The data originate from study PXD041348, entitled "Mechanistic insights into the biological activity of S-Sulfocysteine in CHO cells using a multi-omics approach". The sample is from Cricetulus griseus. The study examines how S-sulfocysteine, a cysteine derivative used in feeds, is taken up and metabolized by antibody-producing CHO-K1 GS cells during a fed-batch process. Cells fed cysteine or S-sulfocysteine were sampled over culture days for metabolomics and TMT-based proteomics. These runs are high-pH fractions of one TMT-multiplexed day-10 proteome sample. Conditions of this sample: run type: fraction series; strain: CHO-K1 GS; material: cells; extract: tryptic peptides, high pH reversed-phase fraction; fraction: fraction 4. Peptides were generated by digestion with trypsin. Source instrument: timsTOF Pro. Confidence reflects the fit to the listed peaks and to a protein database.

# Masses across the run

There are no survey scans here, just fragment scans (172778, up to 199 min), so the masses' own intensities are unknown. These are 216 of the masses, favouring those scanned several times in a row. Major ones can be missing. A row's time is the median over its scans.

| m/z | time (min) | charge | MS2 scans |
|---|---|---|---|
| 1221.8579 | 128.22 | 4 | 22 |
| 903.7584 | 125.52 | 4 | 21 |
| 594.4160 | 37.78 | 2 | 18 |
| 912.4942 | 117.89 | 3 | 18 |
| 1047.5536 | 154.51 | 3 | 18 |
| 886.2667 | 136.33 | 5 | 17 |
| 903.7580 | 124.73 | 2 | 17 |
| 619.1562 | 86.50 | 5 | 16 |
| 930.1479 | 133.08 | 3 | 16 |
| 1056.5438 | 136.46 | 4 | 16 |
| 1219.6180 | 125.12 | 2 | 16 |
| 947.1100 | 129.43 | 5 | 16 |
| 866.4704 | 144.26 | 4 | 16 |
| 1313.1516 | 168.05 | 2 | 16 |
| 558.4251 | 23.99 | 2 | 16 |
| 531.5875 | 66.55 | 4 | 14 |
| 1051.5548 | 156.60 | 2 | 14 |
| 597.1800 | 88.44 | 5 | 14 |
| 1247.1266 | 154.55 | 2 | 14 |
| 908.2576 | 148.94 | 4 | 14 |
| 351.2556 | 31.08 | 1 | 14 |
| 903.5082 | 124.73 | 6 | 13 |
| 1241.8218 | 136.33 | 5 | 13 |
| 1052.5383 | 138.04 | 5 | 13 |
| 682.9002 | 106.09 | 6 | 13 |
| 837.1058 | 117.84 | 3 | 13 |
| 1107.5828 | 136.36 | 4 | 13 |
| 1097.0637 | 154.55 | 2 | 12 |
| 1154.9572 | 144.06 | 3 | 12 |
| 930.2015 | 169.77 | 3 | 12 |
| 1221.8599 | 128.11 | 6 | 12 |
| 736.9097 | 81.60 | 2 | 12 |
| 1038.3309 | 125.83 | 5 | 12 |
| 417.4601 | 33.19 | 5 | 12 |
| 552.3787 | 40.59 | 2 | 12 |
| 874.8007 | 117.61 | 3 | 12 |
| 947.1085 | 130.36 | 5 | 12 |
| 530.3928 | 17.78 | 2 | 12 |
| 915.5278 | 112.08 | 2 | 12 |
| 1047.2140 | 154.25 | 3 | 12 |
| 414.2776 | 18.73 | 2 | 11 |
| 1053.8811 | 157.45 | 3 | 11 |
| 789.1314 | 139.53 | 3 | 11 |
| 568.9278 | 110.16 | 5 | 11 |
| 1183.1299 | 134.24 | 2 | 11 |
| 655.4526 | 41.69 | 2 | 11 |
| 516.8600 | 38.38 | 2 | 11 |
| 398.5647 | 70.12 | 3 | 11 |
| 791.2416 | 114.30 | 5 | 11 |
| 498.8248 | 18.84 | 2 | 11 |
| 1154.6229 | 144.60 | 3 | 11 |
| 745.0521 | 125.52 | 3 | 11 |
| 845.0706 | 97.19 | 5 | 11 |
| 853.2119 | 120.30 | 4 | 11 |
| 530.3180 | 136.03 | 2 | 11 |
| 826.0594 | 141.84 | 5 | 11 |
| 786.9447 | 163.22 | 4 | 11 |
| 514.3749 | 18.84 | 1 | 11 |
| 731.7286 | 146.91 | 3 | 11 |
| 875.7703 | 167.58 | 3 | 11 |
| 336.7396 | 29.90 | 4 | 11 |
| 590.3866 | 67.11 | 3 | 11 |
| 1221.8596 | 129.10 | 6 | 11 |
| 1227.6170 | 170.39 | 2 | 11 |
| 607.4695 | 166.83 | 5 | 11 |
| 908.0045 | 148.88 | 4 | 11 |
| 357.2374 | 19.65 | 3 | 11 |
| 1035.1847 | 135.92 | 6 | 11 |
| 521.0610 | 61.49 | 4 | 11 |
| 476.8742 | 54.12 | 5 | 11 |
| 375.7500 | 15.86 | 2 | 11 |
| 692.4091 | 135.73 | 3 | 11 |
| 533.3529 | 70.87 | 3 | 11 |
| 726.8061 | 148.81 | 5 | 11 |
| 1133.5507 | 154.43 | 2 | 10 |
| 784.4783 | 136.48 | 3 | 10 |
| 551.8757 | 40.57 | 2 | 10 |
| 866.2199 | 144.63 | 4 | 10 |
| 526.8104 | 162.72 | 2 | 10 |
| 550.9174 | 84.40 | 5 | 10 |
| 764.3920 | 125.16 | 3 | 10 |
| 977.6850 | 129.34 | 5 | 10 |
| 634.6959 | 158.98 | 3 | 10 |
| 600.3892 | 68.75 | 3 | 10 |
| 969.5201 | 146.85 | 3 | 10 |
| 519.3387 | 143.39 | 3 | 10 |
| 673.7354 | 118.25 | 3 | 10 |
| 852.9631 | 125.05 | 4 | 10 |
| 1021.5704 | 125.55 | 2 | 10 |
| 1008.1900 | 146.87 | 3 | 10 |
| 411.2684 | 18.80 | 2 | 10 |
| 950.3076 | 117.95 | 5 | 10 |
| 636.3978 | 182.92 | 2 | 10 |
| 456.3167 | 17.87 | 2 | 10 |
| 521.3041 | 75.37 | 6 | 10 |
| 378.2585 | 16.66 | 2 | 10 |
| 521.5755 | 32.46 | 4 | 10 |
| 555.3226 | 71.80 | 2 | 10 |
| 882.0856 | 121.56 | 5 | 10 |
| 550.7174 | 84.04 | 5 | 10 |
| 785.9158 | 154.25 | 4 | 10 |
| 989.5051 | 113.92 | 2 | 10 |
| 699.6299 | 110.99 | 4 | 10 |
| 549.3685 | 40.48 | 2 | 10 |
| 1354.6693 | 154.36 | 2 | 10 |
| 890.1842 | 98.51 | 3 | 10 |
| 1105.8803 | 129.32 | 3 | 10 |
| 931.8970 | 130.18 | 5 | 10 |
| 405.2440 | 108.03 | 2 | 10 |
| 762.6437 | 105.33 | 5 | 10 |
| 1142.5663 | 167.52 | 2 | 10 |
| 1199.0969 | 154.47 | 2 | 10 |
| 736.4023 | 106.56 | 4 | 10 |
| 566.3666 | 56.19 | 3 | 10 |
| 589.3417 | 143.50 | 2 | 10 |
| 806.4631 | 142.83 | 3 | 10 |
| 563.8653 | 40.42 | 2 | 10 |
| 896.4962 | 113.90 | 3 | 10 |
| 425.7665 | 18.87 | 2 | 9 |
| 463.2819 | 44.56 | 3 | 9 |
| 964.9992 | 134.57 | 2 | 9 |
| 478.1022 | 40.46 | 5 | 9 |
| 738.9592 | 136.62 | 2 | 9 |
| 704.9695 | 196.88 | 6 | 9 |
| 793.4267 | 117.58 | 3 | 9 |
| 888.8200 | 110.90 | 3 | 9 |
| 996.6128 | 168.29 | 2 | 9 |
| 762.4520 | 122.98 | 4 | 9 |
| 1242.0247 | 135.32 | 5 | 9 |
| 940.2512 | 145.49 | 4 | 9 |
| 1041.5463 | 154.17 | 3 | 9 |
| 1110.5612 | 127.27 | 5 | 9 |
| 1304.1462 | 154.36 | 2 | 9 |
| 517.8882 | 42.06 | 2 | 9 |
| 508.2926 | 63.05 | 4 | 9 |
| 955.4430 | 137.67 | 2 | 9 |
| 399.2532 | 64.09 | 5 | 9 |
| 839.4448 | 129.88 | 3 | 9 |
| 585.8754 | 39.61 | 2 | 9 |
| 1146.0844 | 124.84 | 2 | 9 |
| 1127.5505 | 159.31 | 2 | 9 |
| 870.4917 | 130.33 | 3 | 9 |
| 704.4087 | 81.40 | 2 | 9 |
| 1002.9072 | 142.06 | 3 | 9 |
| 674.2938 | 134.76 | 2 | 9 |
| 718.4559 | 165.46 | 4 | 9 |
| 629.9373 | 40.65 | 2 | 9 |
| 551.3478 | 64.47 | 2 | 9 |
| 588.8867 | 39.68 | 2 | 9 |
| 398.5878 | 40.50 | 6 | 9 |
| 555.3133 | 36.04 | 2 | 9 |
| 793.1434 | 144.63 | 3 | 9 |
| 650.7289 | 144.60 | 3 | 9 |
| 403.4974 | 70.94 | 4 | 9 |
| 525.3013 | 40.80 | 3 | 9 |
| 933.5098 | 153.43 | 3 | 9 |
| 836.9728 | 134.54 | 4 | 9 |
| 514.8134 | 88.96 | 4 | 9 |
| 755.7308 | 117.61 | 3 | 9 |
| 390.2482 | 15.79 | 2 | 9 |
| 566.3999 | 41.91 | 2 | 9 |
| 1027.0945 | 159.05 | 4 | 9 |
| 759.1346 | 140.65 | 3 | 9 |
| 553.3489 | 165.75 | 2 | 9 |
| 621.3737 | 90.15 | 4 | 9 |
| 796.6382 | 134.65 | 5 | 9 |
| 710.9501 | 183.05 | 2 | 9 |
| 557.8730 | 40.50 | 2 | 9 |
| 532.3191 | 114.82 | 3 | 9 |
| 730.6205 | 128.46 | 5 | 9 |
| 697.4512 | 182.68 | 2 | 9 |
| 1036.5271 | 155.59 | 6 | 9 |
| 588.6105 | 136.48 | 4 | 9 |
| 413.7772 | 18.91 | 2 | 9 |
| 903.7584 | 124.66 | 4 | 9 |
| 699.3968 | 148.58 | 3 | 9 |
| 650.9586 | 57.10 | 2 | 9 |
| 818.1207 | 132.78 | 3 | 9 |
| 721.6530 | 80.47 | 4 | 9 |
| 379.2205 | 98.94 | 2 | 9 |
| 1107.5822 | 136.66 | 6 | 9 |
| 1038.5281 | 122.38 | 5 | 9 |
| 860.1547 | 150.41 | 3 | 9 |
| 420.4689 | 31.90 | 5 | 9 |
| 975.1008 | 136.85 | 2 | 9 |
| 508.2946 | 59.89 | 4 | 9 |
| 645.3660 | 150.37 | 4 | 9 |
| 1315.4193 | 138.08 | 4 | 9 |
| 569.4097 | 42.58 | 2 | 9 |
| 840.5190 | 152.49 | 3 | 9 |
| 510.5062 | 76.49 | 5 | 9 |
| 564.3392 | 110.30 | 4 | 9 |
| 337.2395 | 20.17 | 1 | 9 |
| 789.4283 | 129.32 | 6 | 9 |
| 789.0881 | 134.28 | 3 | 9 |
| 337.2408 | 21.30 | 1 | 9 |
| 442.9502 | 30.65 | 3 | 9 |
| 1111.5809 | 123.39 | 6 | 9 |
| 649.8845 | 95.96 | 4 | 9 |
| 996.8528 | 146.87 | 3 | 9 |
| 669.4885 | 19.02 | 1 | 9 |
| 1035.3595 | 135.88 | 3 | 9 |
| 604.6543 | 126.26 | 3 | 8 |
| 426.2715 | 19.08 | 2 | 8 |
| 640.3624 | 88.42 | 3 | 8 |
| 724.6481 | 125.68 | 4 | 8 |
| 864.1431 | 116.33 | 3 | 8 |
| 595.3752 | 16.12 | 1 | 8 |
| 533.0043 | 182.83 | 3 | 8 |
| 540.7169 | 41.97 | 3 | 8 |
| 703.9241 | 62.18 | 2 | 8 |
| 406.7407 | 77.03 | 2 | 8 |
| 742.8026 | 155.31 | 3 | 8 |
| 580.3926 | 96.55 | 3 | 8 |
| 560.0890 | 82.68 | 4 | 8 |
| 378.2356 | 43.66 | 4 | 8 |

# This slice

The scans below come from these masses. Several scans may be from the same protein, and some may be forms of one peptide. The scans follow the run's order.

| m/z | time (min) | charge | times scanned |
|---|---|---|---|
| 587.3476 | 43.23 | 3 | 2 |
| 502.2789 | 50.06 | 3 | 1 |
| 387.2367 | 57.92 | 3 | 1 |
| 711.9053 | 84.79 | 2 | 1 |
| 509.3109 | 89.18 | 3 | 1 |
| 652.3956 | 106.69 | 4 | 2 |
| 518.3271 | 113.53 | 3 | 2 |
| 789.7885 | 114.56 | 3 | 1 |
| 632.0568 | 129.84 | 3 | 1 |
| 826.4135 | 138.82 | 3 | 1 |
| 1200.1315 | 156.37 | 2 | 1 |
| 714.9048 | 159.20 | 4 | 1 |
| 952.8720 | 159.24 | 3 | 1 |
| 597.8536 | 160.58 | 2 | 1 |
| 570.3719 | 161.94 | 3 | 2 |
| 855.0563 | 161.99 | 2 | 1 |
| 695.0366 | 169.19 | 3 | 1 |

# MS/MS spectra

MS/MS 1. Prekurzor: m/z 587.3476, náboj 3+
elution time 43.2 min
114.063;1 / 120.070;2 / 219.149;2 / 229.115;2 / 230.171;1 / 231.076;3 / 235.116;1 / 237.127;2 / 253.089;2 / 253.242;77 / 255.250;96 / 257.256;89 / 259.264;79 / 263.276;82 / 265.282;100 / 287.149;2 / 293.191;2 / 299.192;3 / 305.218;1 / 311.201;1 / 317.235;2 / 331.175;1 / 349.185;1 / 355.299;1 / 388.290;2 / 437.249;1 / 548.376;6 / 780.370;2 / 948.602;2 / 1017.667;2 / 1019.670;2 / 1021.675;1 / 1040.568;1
Peak annotations:
* 548.376 = y2
* 780.370 = b4
* 437.249 = a1
First choice: (+304.21)-C(+57.02)NNSK(+304.21)PK(+304.21)
Certainty: probable, 90%
Lower-ranked matches: nothing close

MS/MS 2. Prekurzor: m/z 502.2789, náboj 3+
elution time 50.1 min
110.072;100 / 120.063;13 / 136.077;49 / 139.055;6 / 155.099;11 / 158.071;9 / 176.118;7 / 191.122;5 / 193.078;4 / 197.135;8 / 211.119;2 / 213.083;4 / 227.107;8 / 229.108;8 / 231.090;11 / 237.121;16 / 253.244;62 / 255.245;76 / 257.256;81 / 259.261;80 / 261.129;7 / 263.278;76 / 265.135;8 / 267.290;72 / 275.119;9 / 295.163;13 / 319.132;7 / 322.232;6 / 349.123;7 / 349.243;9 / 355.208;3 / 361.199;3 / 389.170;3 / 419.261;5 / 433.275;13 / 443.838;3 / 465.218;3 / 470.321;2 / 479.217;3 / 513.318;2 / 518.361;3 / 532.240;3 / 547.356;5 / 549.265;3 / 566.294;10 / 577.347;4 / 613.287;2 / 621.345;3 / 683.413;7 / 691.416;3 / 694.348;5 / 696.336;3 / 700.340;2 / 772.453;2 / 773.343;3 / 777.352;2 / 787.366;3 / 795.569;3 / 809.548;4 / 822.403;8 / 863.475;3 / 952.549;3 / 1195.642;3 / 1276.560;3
Peak annotations:
* 227.107 = y3++
* 566.294 = y4
* 694.348 = y5
* 822.403 = y6
* 433.275 = b1
* 683.413 = b3
* 549.265 = y4-NH3
* 518.361 = a2
* 110.072 = Imm-H
* 136.077 = Imm-Y
First choice: (+304.21)-QIHQQLYDR
Certainty: secure, 98%
Lower-ranked matches: nothing close

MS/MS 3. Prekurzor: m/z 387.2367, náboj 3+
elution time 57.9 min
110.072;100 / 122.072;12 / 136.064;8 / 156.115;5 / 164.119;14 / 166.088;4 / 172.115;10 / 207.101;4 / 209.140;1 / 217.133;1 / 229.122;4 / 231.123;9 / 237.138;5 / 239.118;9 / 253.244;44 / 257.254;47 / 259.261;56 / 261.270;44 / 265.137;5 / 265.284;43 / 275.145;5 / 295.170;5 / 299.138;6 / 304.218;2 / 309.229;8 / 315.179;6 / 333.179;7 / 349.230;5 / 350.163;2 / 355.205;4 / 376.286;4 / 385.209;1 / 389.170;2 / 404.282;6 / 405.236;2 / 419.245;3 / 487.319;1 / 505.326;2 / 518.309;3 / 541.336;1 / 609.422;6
Peak annotations:
* 419.245 = y3
* 518.309 = y4
* 404.282 = b1
* 505.326 = b2
* 487.319 = b2-H2O
* 376.286 = a1
* 110.072 = Imm-H
First choice: (+304.21)-VTHVMIR
Certainty: outside chance, 25%
Lower-ranked matches: anything else - favoured, 75%

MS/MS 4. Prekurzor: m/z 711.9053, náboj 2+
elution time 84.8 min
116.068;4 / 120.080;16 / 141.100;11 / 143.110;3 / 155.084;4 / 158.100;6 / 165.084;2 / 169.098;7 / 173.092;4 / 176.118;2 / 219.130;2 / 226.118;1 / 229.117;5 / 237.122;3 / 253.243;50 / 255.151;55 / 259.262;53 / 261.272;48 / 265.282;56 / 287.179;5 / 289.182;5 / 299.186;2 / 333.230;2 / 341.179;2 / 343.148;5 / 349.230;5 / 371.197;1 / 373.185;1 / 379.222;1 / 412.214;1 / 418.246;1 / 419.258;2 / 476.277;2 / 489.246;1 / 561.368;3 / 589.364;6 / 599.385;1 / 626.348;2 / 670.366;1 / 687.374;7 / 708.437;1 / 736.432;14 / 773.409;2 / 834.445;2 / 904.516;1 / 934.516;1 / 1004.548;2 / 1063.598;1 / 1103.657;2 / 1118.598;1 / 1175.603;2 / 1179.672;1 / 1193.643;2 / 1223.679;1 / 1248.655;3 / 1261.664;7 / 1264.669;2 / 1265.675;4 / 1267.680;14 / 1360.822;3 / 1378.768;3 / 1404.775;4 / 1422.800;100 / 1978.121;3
Peak annotations:
* 418.246 = y4
* 687.374 = y7
* 834.445 = y8
* 1004.548 = y10
* 419.258 = b1
* 476.277 = b2
* 589.364 = b3
* 736.432 = b4
* 904.516 = b6
* 561.368 = a3
* 708.437 = a4
* 1422.800 = p
* 120.080 = Imm-F
First choice: (+304.21)-NGIFPATAATR
Certainty: probable, 90%
Lower-ranked matches: nothing close

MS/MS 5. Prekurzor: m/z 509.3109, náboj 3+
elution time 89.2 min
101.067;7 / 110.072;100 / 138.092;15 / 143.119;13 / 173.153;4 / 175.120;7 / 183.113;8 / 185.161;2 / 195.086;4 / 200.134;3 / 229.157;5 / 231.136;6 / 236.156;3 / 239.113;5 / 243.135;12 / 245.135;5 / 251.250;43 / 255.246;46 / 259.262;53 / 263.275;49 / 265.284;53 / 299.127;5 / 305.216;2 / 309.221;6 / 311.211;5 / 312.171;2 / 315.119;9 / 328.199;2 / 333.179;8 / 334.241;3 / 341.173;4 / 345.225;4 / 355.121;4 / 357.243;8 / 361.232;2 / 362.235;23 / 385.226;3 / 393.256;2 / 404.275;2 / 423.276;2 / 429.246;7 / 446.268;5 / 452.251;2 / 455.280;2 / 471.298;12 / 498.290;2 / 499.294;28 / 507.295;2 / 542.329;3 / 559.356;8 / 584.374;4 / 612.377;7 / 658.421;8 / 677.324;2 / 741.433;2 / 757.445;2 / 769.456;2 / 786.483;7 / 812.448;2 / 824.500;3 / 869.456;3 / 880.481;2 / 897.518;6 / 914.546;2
Peak annotations:
* 175.120 = y1
* 345.225 = y3
* 446.268 = y4
* 559.356 = y5
* 658.421 = y6
* 786.483 = y7
* 914.546 = y8
* 362.235 = b1
* 499.294 = b2
* 612.377 = b3
* 328.199 = y3-NH3
* 429.246 = y4-NH3
* 542.329 = y5-NH3
* 769.456 = y7-NH3
* 385.226 = y7-NH3++
* 897.518 = y8-NH3
* 334.241 = a1
* 471.298 = a2
* 584.374 = a3
* 110.072 = Imm-H
* 305.216 = intact tag
First choice: (+304.21)-GHLQQVLTGLR
Certainty: secure, 99%
Lower-ranked matches: nothing close

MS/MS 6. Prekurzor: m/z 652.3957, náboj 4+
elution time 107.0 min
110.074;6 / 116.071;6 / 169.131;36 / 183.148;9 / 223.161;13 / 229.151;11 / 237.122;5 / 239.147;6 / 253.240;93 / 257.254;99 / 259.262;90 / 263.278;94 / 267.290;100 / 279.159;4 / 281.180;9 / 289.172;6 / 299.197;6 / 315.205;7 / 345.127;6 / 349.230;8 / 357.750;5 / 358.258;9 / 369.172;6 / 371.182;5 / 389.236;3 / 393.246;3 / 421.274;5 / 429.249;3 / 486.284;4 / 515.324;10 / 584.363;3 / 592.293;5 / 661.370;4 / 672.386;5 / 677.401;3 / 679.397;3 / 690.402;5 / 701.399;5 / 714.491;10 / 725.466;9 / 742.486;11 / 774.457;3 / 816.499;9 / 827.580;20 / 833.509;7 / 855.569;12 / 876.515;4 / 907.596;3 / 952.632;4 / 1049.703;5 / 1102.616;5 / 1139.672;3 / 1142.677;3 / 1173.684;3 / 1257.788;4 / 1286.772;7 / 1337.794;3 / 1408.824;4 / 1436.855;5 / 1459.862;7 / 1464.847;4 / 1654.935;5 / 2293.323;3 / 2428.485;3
Peak annotations:
* 833.509 = y4
* 349.230 = y6+++
* 1286.772 = y9
* 701.399 = y10++
* 1654.935 = y13
* 315.205 = b3++
* 742.486 = b4
* 855.569 = b5
* 952.632 = b6
* 1464.847 = b12
* 816.499 = y4-NH3
* 515.324 = b2-NH3
* 725.466 = b4-NH3
* 714.491 = a4
* 827.580 = a5
* 1436.855 = a12
First choice: (+304.21)-RAPLLPPVGDGSPVLPEK(+304.21)R
Certainty: probable, 90%
Lower-ranked matches: nothing close

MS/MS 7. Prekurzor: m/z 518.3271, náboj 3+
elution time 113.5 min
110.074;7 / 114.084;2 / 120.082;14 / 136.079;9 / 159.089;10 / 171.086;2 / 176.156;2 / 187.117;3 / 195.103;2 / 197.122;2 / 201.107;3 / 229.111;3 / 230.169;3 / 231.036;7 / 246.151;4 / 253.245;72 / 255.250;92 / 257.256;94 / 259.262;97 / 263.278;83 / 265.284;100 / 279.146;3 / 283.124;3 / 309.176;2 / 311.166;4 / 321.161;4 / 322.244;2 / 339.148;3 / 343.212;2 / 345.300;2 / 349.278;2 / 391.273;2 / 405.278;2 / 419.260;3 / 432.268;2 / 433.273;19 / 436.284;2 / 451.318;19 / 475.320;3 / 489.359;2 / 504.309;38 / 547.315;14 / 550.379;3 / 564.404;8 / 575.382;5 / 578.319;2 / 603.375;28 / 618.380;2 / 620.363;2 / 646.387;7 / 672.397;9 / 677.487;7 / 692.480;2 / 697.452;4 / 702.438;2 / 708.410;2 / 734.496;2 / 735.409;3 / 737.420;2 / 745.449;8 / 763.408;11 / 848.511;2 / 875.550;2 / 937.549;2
Peak annotations:
* 451.318 = y1
* 564.404 = y2
* 677.487 = y3
* 433.273 = b1
* 504.309 = b2
* 603.375 = b3
* 763.408 = b4
* 405.278 = a1
* 575.382 = a3
* 735.409 = a4
First choice: (+304.21)-QAVC(+57.02)ILIK(+304.21)
Certainty: secure, 99%
Lower-ranked matches: nothing close

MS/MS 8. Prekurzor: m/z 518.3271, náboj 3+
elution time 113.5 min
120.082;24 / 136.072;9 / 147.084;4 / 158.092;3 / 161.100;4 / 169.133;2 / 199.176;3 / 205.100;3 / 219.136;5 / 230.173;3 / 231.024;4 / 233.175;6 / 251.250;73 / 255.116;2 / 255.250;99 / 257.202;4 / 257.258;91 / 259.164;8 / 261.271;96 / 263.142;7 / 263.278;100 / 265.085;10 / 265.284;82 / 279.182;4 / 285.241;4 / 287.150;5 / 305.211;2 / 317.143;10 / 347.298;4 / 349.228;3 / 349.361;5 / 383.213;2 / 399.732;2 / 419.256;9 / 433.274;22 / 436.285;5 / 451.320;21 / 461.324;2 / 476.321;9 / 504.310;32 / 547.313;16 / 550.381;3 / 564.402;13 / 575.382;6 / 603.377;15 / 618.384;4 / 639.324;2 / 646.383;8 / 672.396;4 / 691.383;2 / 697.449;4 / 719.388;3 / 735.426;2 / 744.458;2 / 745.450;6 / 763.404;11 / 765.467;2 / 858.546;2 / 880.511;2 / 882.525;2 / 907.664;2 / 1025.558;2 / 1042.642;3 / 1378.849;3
Same precursor as scan 7 and at about the same time. The peaks in common include scan 7's b1, b2, b3, b4, y1 and y2.
Peak annotations:
* 451.320 = y1
* 564.402 = y2
* 433.274 = b1
* 504.310 = b2
* 603.377 = b3
* 763.404 = b4
* 476.321 = a2
* 575.382 = a3
First choice: (+304.21)-QAVC(+57.02)ILIK(+304.21)
Certainty: probable, 90%
Lower-ranked matches: nothing close

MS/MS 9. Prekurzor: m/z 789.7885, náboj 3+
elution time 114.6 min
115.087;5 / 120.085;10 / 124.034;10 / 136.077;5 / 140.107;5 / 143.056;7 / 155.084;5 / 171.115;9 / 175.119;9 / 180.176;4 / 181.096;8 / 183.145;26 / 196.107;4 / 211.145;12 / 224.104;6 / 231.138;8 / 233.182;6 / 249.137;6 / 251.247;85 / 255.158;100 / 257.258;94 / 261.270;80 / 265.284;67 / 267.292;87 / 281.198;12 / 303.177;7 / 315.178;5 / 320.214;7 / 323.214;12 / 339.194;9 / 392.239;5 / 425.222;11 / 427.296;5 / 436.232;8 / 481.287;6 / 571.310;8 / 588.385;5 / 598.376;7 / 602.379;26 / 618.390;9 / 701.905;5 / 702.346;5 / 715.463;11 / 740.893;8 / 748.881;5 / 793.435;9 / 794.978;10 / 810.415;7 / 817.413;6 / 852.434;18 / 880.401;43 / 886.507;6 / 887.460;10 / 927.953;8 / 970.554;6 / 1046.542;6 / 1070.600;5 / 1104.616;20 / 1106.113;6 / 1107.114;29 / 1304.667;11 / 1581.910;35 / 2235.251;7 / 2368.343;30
Peak annotations:
* 175.119 = y1
* 303.177 = y3
* 740.893 = y11++
* 392.239 = b1
* 602.379 = b3
* 715.463 = b4
First choice: (+304.21)-SPLIATPTFVADK(+304.21)DGAR
Certainty: probable, 90%
Lower-ranked matches: nothing close

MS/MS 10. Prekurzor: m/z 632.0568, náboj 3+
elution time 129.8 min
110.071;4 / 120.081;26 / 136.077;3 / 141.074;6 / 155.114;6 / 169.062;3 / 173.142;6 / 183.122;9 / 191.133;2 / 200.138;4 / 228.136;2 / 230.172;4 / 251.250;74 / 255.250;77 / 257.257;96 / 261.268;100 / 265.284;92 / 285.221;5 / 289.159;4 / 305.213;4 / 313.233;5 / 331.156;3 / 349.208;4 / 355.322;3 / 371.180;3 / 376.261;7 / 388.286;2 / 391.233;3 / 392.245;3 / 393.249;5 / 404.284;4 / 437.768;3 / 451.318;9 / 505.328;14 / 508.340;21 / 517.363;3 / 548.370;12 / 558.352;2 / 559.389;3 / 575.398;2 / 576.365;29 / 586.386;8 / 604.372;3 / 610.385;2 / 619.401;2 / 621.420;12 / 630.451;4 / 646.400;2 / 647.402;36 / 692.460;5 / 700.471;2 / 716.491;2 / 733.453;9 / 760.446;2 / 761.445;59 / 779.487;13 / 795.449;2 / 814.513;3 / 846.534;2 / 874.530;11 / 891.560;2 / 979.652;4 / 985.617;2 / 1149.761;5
Peak annotations:
* 451.318 = y1
* 508.340 = y2
* 621.420 = y3
* 692.460 = y4
* 779.487 = y5
* 392.245 = b1
* 505.328 = b2
* 576.365 = b3
* 647.402 = b4
* 761.445 = b5
* 874.530 = b6
* 558.352 = b3-H2O
* 548.370 = a3
* 733.453 = a5
* 846.534 = a6
* 305.213 = intact tag
First choice: (+304.21)-SLAANLQLSALGK(+304.21)
Certainty: secure, 99%
Lower-ranked matches: nothing close

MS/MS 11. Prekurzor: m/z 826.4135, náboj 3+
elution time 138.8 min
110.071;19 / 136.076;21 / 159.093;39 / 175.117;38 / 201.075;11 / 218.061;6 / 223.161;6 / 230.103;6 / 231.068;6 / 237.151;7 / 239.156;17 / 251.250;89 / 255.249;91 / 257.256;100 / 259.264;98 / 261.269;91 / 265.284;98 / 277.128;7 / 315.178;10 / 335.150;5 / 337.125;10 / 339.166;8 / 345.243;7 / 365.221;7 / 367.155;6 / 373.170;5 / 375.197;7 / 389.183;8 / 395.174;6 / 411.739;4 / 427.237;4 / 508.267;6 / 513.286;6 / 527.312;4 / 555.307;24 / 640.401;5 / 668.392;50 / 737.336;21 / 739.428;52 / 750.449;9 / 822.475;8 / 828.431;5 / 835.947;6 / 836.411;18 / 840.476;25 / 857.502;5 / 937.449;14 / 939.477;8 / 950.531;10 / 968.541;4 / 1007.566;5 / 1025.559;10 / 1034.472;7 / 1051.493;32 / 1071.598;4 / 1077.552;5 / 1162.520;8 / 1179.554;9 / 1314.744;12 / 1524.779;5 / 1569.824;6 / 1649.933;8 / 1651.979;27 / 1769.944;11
Peak annotations:
* 175.117 = y1
* 508.267 = y3
* 737.336 = y5
* 836.411 = y6
* 937.449 = y7
* 1051.493 = y8
* 1179.554 = y9
* 555.307 = b2
* 668.392 = b3
* 739.428 = b4
* 840.476 = b5
* 968.541 = b6
* 1025.559 = b7
* 1034.472 = y8-NH3
* 1162.520 = y9-NH3
* 822.475 = b5-H2O
* 950.531 = b6-H2O
* 527.312 = a2
* 640.401 = a3
* 136.076 = Imm-Y
* 159.093 = Imm-W
First choice: (+304.21)-SYIATQGC(+57.02)LQNTVNDFWR
Certainty: secure, 99%
Lower-ranked matches: nothing close

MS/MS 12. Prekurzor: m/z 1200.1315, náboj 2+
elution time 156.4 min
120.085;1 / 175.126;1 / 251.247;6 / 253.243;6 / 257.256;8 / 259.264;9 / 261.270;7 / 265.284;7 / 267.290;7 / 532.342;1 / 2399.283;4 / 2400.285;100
Peak annotations: -
First choice: not identified

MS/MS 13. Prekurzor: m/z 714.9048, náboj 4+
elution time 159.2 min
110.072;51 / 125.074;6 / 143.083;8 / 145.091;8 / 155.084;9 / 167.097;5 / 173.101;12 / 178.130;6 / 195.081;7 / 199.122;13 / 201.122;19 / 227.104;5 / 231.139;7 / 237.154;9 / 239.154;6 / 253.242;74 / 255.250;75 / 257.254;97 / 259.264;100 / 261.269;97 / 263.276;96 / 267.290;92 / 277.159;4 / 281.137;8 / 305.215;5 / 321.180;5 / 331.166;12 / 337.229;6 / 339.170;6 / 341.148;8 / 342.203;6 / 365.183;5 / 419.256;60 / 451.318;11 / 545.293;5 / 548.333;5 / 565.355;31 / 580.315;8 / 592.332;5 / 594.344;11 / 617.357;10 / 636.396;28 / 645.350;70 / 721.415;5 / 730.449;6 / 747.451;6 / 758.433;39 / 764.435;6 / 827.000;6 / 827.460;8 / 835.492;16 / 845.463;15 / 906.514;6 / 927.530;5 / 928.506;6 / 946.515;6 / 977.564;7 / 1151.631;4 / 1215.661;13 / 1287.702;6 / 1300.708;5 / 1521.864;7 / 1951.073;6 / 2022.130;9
Peak annotations:
* 451.318 = y1
* 565.355 = y2
* 636.396 = y3
* 835.492 = y5
* 977.564 = y7
* 1215.661 = y9
* 721.415 = y11++
* 419.256 = b1
* 645.350 = b3
* 758.433 = b4
* 845.463 = b5
* 946.515 = b6
* 1951.073 = b15
* 548.333 = y2-NH3
* 827.460 = b5-H2O
* 928.506 = b6-H2O
* 617.357 = a3
* 342.203 = internal-LID
* 110.072 = Imm-H
* 305.215 = intact tag
First choice: (+304.21)-NPELSTQLIDIIHTAAAQANK(+304.21)
Certainty: secure, 99%
Lower-ranked matches: nothing close

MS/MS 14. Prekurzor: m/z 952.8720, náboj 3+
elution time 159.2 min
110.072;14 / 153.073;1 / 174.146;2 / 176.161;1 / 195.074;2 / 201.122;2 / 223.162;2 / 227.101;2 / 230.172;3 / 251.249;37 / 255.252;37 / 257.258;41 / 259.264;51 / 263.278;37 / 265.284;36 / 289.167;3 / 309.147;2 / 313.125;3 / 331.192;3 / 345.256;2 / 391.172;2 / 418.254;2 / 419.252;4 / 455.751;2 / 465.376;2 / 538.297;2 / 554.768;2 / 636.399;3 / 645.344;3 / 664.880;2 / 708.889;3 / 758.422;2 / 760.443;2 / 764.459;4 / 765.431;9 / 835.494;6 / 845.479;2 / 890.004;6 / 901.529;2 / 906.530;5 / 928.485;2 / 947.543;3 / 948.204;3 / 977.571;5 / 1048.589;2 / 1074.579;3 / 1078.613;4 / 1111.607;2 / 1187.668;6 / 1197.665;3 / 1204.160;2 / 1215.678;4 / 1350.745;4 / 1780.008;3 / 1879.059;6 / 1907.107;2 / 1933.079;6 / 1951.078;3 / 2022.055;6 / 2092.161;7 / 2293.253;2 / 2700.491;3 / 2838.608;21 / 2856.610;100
The same neutral mass as scan 13, in a different charge state and at about the same time. The peaks in common include scan 13's b3, b4, b5, b15, y3, y5, y7 and y9.
Peak annotations:
* 636.399 = y3
* 764.459 = y4
* 835.494 = y5
* 418.254 = y5++
* 906.530 = y6
* 977.571 = y7
* 1078.613 = y8
* 1215.678 = y9
* 664.880 = y10++
* 419.252 = b1
* 645.344 = b3
* 758.422 = b4
* 845.479 = b5
* 1074.579 = b7
* 1187.668 = b8
* 890.004 = b13++
* 1951.078 = b15
* 1197.665 = y9-H2O
* 947.543 = y15-NH3++
* 1933.079 = b15-H2O
* 2856.610 = p
* 110.072 = Imm-H
First choice: (+304.21)-NPELSTQLIDIIHTAAAQANK(+304.21)
Certainty: secure, 99%
Lower-ranked matches: nothing close

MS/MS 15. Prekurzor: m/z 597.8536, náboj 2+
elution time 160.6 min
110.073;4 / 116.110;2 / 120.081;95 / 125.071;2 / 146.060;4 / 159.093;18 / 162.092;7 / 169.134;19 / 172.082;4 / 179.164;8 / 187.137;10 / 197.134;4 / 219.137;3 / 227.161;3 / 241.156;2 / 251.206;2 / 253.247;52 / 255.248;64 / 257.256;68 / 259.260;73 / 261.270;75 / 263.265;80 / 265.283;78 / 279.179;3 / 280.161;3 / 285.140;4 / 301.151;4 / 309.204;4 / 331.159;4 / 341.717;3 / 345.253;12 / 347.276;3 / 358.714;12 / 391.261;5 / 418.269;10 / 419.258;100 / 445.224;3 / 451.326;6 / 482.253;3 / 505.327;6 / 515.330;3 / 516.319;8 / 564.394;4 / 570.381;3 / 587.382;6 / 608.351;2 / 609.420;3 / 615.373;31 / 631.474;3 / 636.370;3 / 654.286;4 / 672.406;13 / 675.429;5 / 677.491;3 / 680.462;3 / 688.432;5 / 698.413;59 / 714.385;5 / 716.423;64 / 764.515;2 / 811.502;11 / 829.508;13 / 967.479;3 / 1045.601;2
Peak annotations:
* 219.137 = y2
* 419.258 = b1
* 516.319 = b2
* 615.373 = b3
* 716.423 = b4
* 829.508 = b5
* 698.413 = b4-H2O
* 811.502 = b5-H2O
* 1045.601 = b7-H2O
* 391.261 = a1
* 587.382 = a3
* 688.432 = a4
* 120.081 = Imm-F
First choice: (+304.21)-NPVTIFSL
Certainty: secure, 98%
Lower-ranked matches: nothing close

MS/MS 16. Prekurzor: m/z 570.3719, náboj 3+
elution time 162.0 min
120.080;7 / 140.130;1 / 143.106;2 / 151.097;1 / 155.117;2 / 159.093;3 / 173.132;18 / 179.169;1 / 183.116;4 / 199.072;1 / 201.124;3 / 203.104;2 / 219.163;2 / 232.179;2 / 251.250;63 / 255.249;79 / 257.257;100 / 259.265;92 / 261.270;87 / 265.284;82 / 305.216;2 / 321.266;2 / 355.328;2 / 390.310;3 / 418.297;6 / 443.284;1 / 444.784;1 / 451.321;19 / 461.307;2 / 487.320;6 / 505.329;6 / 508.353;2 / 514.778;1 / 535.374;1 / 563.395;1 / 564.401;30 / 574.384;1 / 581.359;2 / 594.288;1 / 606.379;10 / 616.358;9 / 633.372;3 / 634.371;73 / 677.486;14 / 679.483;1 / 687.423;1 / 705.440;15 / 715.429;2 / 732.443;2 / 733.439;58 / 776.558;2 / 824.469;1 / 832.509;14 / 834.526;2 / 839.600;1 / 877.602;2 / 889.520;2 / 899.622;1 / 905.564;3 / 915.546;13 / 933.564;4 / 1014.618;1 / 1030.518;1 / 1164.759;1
Peak annotations:
* 451.321 = y1
* 564.401 = y2
* 677.486 = y3
* 776.558 = y4
* 877.602 = y5
* 418.297 = b1
* 505.329 = b2
* 634.371 = b3
* 733.439 = b4
* 832.509 = b5
* 487.320 = b2-H2O
* 616.358 = b3-H2O
* 715.429 = b4-H2O
* 915.546 = b6-H2O
* 1014.618 = b7-H2O
* 606.379 = a3
* 705.440 = a4
* 305.216 = intact tag
First choice: (+304.21)-LSEVVTVILK(+304.21)
Certainty: secure, 99%
Lower-ranked matches: nothing close

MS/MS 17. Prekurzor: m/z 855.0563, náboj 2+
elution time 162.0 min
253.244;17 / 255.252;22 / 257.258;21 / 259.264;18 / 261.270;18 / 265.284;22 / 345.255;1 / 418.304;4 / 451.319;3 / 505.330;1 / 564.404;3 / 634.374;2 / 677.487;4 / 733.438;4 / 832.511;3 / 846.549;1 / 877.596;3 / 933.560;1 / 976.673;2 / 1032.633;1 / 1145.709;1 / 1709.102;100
The same neutral mass as scan 16, in a different charge state and at about the same time. Recurring here: scan 16's b2, b3, b4, b5, y1, y2, y3 and y5.
Peak annotations:
* 451.319 = y1
* 564.404 = y2
* 677.487 = y3
* 877.596 = y5
* 976.673 = y6
* 505.330 = b2
* 634.374 = b3
* 733.438 = b4
* 832.511 = b5
* 933.560 = b6
* 1032.633 = b7
* 1145.709 = b8
* 846.549 = p-NH3++
* 1709.102 = p
First choice: (+304.21)-LSEVVTVILK(+304.21)
Certainty: probable, 90%
Lower-ranked matches: nothing close

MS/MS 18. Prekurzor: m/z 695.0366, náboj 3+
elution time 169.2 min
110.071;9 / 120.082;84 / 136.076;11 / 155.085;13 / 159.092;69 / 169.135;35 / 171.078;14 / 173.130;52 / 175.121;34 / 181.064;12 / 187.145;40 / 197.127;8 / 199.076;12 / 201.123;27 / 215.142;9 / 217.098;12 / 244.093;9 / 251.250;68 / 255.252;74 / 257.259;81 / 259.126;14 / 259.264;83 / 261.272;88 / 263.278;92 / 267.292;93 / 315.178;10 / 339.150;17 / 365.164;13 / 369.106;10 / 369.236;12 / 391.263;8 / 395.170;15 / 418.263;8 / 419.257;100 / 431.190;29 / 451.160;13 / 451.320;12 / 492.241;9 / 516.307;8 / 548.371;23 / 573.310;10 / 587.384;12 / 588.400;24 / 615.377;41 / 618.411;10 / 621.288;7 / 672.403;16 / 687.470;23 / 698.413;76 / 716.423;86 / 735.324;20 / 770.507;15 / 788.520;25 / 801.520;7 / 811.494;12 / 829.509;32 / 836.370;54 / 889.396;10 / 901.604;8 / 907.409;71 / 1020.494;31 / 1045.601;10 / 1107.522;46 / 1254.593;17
Compared with scan 15, this peptide measures about 888.40 Da heavier. Recurring here: scan 15's b1, b2, b3, b4 and b5. Moved by the same mass: scan 15's y2 to 1107.522 (y9 here).
Peak annotations:
* 175.121 = y1
* 492.241 = y3
* 621.288 = y4
* 735.324 = y5
* 836.370 = y6
* 907.409 = y7
* 1020.494 = y8
* 1107.522 = y9
* 1254.593 = y10
* 419.257 = b1
* 516.307 = b2
* 615.377 = b3
* 716.423 = b4
* 829.509 = b5
* 889.396 = y7-H2O
* 698.413 = b4-H2O
* 811.494 = b5-H2O
* 1045.601 = b7-H2O
* 391.263 = a1
* 587.384 = a3
* 801.520 = a5
* 169.135 = internal-PV-CO
* 173.130 = internal-VT-CO
* 197.127 = internal-PV
* 201.123 = internal-VT
* 244.093 = internal-NE
* 120.082 = Imm-F
* 159.092 = Imm-W
First choice: (+304.21)-NPVTIFSLATNEMWR
Certainty: secure, 99%
Lower-ranked matches: nothing close

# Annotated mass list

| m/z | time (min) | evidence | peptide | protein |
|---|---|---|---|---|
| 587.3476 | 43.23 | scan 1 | (+304.21)-C(+57.02)NNSK(+304.21)PK(+304.21) | Ptpn11 |
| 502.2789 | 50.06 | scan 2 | (+304.21)-QIHQQLYDR | Tbcd |
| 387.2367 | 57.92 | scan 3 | (+304.21)-VTHVMIR (only a guess) | Ptpn11, if the peptide is right |
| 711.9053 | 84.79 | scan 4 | (+304.21)-NGIFPATAATR | Arl6ip6 |
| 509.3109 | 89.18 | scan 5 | (+304.21)-GHLQQVLTGLR | Tbcd |
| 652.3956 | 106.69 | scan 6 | (+304.21)-RAPLLPPVGDGSPVLPEK(+304.21)R | Arl6ip6 |
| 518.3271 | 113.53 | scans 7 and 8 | (+304.21)-QAVC(+57.02)ILIK(+304.21) | Tbcd |
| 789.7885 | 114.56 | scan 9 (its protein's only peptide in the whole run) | (+304.21)-SPLIATPTFVADK(+304.21)DGAR | Nr2c2 (rests on one peptide) |
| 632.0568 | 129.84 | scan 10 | (+304.21)-SLAANLQLSALGK(+304.21) | Tbcd |
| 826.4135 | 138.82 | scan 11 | (+304.21)-SYIATQGC(+57.02)LQNTVNDFWR | Ptpn11 |
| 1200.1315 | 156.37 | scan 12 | unassigned | - |
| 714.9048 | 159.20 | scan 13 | (+304.21)-NPELSTQLIDIIHTAAAQANK(+304.21) | Tex10 |
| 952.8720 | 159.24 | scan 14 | (+304.21)-NPELSTQLIDIIHTAAAQANK(+304.21) | Tex10 |
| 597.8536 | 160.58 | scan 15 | (+304.21)-NPVTIFSL | Ssbp1 |
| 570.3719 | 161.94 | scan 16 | (+304.21)-LSEVVTVILK(+304.21) | Tbcd |
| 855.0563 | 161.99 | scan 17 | (+304.21)-LSEVVTVILK(+304.21) | Tbcd |
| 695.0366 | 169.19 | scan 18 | (+304.21)-NPVTIFSLATNEMWR | Ssbp1 |

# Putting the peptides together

- Scans 1 and 11: 2 peptides of Tyrosine-protein phosphatase non-receptor type (Ptpn11, A0A9J7FYL8). These scans cover residues 318-324 and 326-343 of its 597 residues. Scan 3 may belong here too.
- Scans 2, 5, 7, 8, 10, 16 and 17: 5 peptides of Tubulin-specific chaperone D (Tbcd, A0A9J7GD53). These scans cover residues 333-345, 448-457, 668-676, 689-696 and 800-810 of its 1205 residues.
- Scans 4 and 6: 2 peptides of ADP-ribosylation factor-like protein 6-interacting protein 6 isoform X3 (Arl6ip6, A0A9J7JKV4). These scans cover residues 71-100 of its 228 residues.
- Scans 15 and 18: 2 peptides of Single-stranded DNA-binding protein (Ssbp1, G3HGL0). These scans cover residues 52-66 of its 148 residues.